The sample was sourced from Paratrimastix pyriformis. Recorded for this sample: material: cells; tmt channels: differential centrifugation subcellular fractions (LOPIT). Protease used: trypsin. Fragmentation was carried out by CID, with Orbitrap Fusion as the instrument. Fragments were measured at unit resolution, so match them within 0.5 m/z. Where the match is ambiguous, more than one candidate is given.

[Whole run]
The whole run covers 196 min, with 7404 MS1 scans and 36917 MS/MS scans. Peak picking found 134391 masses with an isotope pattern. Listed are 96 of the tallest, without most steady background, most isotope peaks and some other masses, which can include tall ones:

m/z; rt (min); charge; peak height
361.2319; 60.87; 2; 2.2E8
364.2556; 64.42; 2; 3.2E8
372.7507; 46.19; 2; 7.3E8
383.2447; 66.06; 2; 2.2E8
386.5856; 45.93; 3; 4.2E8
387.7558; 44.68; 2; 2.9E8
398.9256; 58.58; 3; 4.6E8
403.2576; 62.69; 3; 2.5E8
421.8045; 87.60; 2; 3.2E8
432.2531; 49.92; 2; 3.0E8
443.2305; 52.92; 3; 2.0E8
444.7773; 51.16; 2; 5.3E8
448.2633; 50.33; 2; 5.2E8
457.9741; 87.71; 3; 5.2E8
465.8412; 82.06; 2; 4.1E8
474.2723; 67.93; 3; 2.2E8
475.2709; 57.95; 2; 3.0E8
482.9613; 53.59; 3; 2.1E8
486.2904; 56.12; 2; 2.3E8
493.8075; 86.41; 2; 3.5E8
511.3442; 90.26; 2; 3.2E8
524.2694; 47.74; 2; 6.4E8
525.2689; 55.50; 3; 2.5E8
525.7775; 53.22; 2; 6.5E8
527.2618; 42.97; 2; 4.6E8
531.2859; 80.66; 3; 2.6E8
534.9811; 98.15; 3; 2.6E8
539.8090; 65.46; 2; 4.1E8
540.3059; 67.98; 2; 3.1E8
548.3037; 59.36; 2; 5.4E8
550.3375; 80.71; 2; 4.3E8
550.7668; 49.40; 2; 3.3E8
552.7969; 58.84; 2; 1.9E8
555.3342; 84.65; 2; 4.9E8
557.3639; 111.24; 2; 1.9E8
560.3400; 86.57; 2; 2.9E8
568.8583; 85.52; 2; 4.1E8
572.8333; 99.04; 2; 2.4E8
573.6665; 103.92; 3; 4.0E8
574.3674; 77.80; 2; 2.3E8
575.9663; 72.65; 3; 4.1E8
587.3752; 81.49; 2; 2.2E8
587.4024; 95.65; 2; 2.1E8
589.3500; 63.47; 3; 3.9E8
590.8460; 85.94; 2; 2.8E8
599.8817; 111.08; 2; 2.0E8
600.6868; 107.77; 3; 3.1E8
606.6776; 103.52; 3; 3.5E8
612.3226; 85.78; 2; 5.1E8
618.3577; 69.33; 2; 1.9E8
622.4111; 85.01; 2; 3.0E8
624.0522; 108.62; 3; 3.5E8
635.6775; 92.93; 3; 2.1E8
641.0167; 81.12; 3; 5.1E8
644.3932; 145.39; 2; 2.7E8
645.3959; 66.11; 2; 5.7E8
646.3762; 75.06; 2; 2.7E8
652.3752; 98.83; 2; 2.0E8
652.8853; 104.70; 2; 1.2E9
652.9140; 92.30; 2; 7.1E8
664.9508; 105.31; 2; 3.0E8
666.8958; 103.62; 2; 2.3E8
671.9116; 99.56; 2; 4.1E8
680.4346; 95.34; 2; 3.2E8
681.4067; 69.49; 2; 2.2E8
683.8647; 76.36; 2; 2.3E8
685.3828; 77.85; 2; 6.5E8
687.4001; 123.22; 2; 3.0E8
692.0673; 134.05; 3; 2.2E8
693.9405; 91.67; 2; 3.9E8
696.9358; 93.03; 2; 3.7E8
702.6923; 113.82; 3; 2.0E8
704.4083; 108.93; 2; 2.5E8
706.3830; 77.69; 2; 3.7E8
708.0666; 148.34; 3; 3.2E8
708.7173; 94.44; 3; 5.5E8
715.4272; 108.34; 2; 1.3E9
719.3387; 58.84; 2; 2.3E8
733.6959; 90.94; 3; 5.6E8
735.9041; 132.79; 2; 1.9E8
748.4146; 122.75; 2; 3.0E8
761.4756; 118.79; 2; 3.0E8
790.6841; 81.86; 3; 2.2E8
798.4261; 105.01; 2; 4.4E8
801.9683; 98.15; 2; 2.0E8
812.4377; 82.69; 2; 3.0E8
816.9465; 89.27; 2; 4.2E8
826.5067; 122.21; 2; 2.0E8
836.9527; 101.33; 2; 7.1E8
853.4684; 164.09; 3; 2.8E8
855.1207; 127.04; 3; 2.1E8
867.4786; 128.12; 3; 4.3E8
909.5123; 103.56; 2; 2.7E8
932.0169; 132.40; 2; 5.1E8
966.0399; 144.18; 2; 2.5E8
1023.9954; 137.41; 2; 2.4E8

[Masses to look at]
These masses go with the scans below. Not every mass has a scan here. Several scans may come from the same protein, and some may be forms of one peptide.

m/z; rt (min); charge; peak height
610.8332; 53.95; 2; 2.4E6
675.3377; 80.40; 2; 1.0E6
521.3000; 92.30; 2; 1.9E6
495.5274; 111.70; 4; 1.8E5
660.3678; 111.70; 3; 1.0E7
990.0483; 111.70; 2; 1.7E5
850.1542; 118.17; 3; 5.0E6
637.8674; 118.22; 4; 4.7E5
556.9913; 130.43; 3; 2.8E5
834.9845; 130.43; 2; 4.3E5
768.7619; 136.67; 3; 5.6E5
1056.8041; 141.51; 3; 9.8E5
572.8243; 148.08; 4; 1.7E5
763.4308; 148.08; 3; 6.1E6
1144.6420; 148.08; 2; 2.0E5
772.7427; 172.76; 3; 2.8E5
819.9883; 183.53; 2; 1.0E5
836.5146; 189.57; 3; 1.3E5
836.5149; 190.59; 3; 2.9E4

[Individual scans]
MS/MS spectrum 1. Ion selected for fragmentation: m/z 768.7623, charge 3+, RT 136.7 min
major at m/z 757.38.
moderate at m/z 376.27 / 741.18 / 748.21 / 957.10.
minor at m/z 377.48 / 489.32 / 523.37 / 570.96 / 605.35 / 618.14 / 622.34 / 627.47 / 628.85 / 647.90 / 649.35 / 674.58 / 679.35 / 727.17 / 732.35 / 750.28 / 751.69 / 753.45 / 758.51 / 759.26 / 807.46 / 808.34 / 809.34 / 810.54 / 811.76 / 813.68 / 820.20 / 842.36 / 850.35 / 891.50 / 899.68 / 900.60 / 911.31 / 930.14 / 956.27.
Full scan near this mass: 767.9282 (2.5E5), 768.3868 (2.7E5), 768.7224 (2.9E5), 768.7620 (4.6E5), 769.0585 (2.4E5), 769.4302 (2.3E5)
Assigned peaks:
376.27  y1
523.37  y2
570.96  b9 2+
627.47  b10 2+
679.35  y4
748.21  b12 2+
810.54  y5
813.68  b13 2+
891.50  b15 2+
What it could be: {"[+229.1629]-SPEVAALQDIQIMGVM[+15.9949]K[+229.1629]": "fairly high, 90%"}
Source protein: Hydroxylamine reductase (PAPYR_356, A0ABQ8UVG7)

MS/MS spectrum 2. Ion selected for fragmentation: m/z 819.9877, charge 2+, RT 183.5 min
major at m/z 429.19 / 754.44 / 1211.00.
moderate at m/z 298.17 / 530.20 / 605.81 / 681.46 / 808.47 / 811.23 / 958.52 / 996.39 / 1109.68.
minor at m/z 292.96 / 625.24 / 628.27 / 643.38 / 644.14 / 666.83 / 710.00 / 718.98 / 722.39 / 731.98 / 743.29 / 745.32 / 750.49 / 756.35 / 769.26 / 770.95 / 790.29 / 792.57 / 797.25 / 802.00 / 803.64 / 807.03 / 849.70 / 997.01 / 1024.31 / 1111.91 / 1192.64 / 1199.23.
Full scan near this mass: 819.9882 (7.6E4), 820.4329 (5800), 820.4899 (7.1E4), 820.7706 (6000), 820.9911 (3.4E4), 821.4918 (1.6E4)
Assigned peaks:
429.19  y4
530.20  y5
625.24  y6-H2O
643.38  y6
681.46  b5
750.49  a6
790.29  y7
811.23  prec-H2O 2+
849.70  b7
958.52  y9
996.39  b8
1109.68  b9
1192.64  b10-H2O
1211.00  b10
What it could be: {"[+229.1629]-LGPALPAFLTPEAL": "fairly high, 90%"}
Source protein: Hydroxylamine reductase (PAPYR_356, A0ABQ8UVG7)

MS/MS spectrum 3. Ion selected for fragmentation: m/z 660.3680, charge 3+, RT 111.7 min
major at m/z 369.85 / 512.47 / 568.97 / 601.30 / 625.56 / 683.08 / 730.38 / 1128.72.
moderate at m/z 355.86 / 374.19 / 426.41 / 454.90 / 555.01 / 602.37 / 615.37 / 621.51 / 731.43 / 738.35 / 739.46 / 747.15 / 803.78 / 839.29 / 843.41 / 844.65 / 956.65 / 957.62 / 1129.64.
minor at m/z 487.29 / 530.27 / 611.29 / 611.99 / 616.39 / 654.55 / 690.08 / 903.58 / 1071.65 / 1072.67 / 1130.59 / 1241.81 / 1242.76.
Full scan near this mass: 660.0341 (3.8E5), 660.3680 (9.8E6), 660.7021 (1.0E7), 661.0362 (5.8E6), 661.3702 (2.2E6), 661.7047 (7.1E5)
Assigned peaks:
369.85  b5 2+
374.19  y3
426.41  b6 2+
454.90  b7 2+
487.29  y4
512.47  b8 2+
530.27  b3
568.97  b9 2+
601.30  b4
602.37  b4 isotope
615.37  y5
621.51  y11 2+
625.56  b10 2+
654.55  prec-H2O 3+
683.08  b11 2+
690.08  y12 2+
730.38  y6
731.43  y6 isotope
738.35  b5
739.46  b5 isotope
747.15  b12 2+
803.78  b13 2+
839.29  b14 2+
843.41  y7
956.65  y8
957.62  y8 isotope
1071.65  y9
1128.72  y10
1129.64  y10 isotope
1241.81  y11
1242.76  y11 isotope
What it could be: {"[+229.1629]-AQTAHIGDLIDQLAQR": "high, 99%"}
Source protein: Hydroxylamine reductase (PAPYR_356, A0ABQ8UVG7)

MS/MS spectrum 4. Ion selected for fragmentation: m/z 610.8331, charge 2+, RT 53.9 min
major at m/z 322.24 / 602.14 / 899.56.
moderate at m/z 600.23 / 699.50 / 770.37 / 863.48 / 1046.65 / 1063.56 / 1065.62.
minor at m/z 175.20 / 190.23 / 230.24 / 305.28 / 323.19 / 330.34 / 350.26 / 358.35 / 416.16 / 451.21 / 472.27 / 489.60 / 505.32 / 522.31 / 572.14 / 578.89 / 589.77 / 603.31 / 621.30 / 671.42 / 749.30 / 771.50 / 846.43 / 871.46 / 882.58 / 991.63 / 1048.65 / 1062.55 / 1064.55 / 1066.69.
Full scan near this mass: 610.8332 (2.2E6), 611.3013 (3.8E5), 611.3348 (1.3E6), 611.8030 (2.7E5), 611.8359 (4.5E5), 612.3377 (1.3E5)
Assigned peaks:
175.20  y1
305.28  y2-NH3
322.24  y2
330.34  a1
358.35  b1
451.21  y3
472.27  b2
505.32  y4-NH3
522.31  y4
600.23  b3
602.14  prec-H2O 2+
621.30  y5
671.42  a4
699.50  b4
749.30  y6
770.37  b5
771.50  b5 isotope
846.43  y7-NH3
863.48  y7
871.46  a6
882.58  b6-NH3
899.56  b6
1046.65  b7
What it could be: {"[+229.1629]-QNQVAEFR": "high, 99%"}
Source protein: Hydroxylamine reductase (PAPYR_356, A0ABQ8UVG7)

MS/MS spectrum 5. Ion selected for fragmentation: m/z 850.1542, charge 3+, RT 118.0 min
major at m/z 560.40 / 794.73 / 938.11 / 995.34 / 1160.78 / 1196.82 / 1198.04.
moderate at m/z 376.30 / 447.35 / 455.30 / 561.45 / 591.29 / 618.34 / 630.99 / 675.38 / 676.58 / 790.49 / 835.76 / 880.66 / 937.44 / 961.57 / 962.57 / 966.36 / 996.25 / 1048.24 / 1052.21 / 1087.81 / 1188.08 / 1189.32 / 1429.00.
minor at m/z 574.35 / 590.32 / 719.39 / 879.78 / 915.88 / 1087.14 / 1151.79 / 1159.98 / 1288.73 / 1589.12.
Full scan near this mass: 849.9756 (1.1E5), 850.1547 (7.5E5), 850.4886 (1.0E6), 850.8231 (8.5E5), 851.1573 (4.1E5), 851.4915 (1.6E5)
Assigned peaks:
376.30  y1
447.35  y2
455.30  b2
560.40  y3
561.45  y3 isotope
574.35  y6 2+
590.32  a3
618.34  b3
630.99  y7 2+
675.38  y4
676.58  y4 isotope
719.39  b4
790.49  y5
794.73  y10 2+
879.78  b11 2+
915.88  y12 2+
937.44  b12 2+
961.57  b6
962.57  b6 isotope
966.36  y13 2+
995.34  b13 2+
1087.14  b15 2+
1288.73  b9
What it could be: {"[+229.1629]-PQYTELPTELK[+229.1629]DDIAK[+229.1629]": "high, 99%"}
Source protein: a variant or close relative of Hydroxylamine reductase (PAPYR_356, A0ABQ8UVG7)

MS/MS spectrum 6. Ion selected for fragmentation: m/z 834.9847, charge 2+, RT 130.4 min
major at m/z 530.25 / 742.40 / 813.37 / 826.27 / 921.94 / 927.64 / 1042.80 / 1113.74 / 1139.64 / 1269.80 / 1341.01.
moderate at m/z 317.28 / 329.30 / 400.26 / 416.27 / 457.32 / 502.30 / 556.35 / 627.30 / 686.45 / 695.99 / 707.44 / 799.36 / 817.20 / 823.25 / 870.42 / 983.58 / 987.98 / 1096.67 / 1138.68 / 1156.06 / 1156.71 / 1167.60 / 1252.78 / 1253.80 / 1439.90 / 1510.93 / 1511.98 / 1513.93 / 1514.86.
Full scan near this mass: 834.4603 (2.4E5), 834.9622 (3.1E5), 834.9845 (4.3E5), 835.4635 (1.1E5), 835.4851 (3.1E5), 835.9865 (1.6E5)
Assigned peaks:
329.30  b1
400.26  b2
457.32  b3
502.30  y6
556.35  b4
627.30  b5
686.45  y8
742.40  b6
799.36  y9
826.27  prec-H2O 2+
870.42  b7
927.64  y10
983.58  b8
1042.80  y11
1096.67  b9
1113.74  y12
1167.60  b10
1252.78  y14-NH3
1269.80  y14
1341.01  y15
What it could be: {"[+229.1629]-VAGVADQILAAAGAGR": "high, 99%"}
Source protein: Hydroxylamine reductase (PAPYR_356, A0ABQ8UVG7)

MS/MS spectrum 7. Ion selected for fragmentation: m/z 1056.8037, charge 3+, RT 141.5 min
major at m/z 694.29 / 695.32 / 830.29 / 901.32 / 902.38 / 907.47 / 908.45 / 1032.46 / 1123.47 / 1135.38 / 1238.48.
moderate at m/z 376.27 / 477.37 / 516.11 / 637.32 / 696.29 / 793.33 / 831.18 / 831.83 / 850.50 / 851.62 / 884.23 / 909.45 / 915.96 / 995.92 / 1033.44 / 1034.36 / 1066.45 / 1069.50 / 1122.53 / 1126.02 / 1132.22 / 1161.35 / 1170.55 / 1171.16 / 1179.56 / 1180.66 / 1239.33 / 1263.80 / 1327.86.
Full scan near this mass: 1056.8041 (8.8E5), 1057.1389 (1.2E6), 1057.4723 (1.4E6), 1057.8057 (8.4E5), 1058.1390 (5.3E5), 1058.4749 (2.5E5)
Assigned peaks:
376.27  y1
477.37  y2
516.11  b5
637.32  y3
694.29  y4
695.32  y4 isotope
793.33  y5
830.29  b8
831.18  b8 isotope
850.50  y6
851.62  y6 isotope
901.32  b9
907.47  y7
908.45  y7 isotope
995.92  y15 2+
1032.46  b10
1033.44  b10 isotope
1122.53  b19-H2O 2+
1179.56  b11
1238.48  b22 2+
What it could be: {"[+42.0106]-SSADIENAAMFC[+57.0215]YQC[+57.0215]EQTIGGVGC[+57.0215]TK[+229.1629]": "fairly high, 90%"}
Source protein: Hydroxylamine reductase (PAPYR_356, A0ABQ8UVG7)

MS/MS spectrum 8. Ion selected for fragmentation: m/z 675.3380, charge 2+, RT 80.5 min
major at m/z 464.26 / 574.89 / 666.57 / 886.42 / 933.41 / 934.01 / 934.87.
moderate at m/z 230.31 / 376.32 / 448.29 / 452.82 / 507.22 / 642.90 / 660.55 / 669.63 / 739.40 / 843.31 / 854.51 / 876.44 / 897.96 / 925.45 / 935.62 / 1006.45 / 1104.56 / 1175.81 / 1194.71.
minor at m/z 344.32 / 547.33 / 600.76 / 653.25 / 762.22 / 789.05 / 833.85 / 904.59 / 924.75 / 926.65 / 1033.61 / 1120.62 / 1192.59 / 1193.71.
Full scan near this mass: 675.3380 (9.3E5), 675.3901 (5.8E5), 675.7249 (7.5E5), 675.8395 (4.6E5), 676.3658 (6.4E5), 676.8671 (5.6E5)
Assigned peaks:
344.32  b1
464.26  y4
507.22  b2
653.25  b3-NH3
666.57  prec-H2O 2+
843.31  y7
886.42  b5
1006.45  y8
1033.61  b6
1104.56  b7
What it could be: {"[+229.1629]-NYYTDFAAR": "high, 99%"}
Source protein: Hydroxylamine reductase (PAPYR_356, A0ABQ8UVG7)

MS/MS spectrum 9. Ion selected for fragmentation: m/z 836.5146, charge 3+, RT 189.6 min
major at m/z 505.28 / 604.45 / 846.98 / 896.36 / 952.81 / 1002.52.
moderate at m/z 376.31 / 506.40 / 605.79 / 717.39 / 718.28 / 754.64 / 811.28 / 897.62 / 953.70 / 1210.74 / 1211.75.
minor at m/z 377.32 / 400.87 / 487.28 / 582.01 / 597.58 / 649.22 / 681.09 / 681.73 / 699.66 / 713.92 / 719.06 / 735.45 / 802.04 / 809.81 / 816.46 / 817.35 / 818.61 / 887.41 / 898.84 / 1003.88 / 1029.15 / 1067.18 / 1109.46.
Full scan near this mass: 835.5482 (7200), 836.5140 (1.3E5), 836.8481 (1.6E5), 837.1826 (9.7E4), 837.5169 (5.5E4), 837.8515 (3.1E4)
Assigned peaks:
376.31  y1
377.32  y1 isotope
487.28  y2-H2O
505.28  y2
506.40  y2 isotope
604.45  y3
605.79  b10 2+
649.22  y10 2+
717.39  y4
718.28  y4 isotope
754.64  b13 2+
802.04  b14-H2O 2+
811.28  b14 2+
816.46  y5
846.98  b15 2+
896.36  b16 2+
952.81  b17 2+
1002.52  b18 2+
1210.74  b10
1211.75  b10 isotope
What it could be: {"[+229.1629]-LGPALPAFLTPEALAVLVEK[+229.1629]": "fairly high, 90%"}
Source protein: Hydroxylamine reductase (PAPYR_356, A0ABQ8UVG7)

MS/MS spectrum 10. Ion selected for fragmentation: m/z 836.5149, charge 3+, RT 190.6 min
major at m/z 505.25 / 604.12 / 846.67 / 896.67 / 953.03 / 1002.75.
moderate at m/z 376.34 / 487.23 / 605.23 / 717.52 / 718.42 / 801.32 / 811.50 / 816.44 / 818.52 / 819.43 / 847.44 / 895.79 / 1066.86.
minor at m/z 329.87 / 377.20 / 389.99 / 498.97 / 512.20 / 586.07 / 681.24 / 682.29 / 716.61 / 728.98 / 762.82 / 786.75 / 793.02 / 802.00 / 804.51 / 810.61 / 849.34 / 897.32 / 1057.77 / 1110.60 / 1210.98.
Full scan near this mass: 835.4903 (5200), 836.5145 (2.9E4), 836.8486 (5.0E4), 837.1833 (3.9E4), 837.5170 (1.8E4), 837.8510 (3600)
Same precursor as scan 9. The peaks in common include that scan's b15 2+, b17 2+, y1, y2, y3, y4 and y5.
Assigned peaks:
376.34  y1
377.20  y1 isotope
487.23  y2-H2O
505.25  y2
604.12  y3
605.23  y3 isotope
681.24  b5
717.52  y4
802.00  b14-H2O 2+
816.44  y5
846.67  b15 2+
849.34  b7
895.79  b16 2+
953.03  b17 2+
1057.77  b19-H2O 2+
1066.86  b19 2+
What it could be: {"[+229.1629]-LGPALPAFLTPEALAVLVEK[+229.1629]": "fairly high, 90%"}
Source protein: Hydroxylamine reductase (PAPYR_356, A0ABQ8UVG7)

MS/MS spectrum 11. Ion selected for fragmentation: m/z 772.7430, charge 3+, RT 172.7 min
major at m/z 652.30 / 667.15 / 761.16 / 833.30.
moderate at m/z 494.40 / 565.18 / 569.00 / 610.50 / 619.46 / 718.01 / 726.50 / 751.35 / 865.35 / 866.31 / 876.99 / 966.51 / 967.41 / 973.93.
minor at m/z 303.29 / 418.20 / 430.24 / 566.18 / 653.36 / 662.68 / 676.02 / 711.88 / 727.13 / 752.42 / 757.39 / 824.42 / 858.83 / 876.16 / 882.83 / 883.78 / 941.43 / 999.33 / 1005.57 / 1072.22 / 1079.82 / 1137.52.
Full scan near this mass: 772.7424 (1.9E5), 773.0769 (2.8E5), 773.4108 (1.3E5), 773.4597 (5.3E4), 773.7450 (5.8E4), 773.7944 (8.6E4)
Assigned peaks:
303.29  y3 or a1
418.20  y4
565.18  y5
566.18  y5 isotope
569.00  b8 2+
610.50  b9-H2O 2+
619.46  b9 2+
652.30  y6
653.36  y6 isotope
667.15  b10-H2O 2+
676.02  b10 2+
726.50  b11 2+
751.35  y7
757.39  b5
833.30  b13 2+
865.35  y8
966.51  y9
1005.57  b7
What it could be: {"[+229.1629]-TIIEATFMTLTNVSFDGAR": "high, 99%"}
Source protein: Hydroxylamine reductase (PAPYR_356, A0ABQ8UVG7)

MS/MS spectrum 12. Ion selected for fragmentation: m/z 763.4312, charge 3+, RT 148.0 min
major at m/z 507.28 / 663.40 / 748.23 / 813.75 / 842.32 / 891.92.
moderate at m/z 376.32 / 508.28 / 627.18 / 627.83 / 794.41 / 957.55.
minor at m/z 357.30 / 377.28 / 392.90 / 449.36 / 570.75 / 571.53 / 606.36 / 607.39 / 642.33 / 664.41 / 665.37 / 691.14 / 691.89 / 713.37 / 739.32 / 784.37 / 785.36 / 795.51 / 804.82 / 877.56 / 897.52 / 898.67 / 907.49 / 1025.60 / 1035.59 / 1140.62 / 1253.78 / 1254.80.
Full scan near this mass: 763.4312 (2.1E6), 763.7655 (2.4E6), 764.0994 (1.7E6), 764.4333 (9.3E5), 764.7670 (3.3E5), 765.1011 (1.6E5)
Against scan 1, this peptide measures about 15.99 Da lighter. Shared peaks include scan 1's b9 2+, b10 2+, b12 2+, b13 2+, b15 2+ and y1. Moved by the same mass: scan 1's y2 to 507.28, y4 to 663.40, y5 to 794.41.
Assigned peaks:
376.32  y1
377.28  y1 isotope
507.28  y2
508.28  y2 isotope
570.75  b9 2+
606.36  y3
607.39  y3 isotope
627.83  b10 2+
642.33  b4
663.40  y4
664.41  y4 isotope
713.37  b5
748.23  b12 2+
784.37  b6
785.36  b6 isotope
794.41  y5
795.51  y5 isotope
813.75  b13 2+
842.32  b14 2+
891.92  b15 2+
897.52  b7
907.49  y6
1025.60  b8
1035.59  y7
1140.62  b9
1253.78  b10
1254.80  b10 isotope
What it could be: {"[+229.1629]-SPEVAALQDIQIMGVMK[+229.1629]": "high, 99%"}
Source protein: Hydroxylamine reductase (PAPYR_356, A0ABQ8UVG7)

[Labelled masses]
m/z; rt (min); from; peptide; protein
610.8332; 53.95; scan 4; [+229.1629]-QNQVAEFR; Hydroxylamine reductase (A0ABQ8UVG7)
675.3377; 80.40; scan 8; [+229.1629]-NYYTDFAAR; Hydroxylamine reductase (A0ABQ8UVG7)
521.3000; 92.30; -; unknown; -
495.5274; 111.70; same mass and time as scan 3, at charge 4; [+229.1629]-AQTAHIGDLIDQLAQR; Hydroxylamine reductase (A0ABQ8UVG7)
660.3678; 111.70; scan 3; [+229.1629]-AQTAHIGDLIDQLAQR; Hydroxylamine reductase (A0ABQ8UVG7)
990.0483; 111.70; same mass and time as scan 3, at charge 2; [+229.1629]-AQTAHIGDLIDQLAQR; Hydroxylamine reductase (A0ABQ8UVG7)
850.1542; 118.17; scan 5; [+229.1629]-PQYTELPTELK[+229.1629]DDIAK[+229.1629]; a variant or close relative of Hydroxylamine reductase (A0ABQ8UVG7)
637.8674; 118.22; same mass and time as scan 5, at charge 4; [+229.1629]-PQYTELPTELK[+229.1629]DDIAK[+229.1629]; a variant or close relative of Hydroxylamine reductase (A0ABQ8UVG7)
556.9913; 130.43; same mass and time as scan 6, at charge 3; [+229.1629]-VAGVADQILAAAGAGR; Hydroxylamine reductase (A0ABQ8UVG7)
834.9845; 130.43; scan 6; [+229.1629]-VAGVADQILAAAGAGR; Hydroxylamine reductase (A0ABQ8UVG7)
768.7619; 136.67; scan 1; [+229.1629]-SPEVAALQDIQIMGVM[+15.9949]K[+229.1629]; Hydroxylamine reductase (A0ABQ8UVG7)
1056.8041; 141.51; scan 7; [+42.0106]-SSADIENAAMFC[+57.0215]YQC[+57.0215]EQTIGGVGC[+57.0215]TK[+229.1629]; Hydroxylamine reductase (A0ABQ8UVG7)
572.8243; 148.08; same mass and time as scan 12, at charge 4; [+229.1629]-SPEVAALQDIQIMGVMK[+229.1629]; Hydroxylamine reductase (A0ABQ8UVG7)
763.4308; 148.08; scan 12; [+229.1629]-SPEVAALQDIQIMGVMK[+229.1629]; Hydroxylamine reductase (A0ABQ8UVG7)
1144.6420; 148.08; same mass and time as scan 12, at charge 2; [+229.1629]-SPEVAALQDIQIMGVMK[+229.1629]; Hydroxylamine reductase (A0ABQ8UVG7)
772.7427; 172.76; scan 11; [+229.1629]-TIIEATFMTLTNVSFDGAR; Hydroxylamine reductase (A0ABQ8UVG7)
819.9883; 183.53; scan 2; [+229.1629]-LGPALPAFLTPEAL; Hydroxylamine reductase (A0ABQ8UVG7)
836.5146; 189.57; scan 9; [+229.1629]-LGPALPAFLTPEALAVLVEK[+229.1629]; Hydroxylamine reductase (A0ABQ8UVG7)
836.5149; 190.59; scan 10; [+229.1629]-LGPALPAFLTPEALAVLVEK[+229.1629]; Hydroxylamine reductase (A0ABQ8UVG7)

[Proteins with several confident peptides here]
- Scans 1, 2, 3, 4, 5, 6, 7, 8, 9, 10, 11 and 12: 10 peptides of Hydroxylamine reductase (PAPYR_356, A0ABQ8UVG7) or of its close relatives.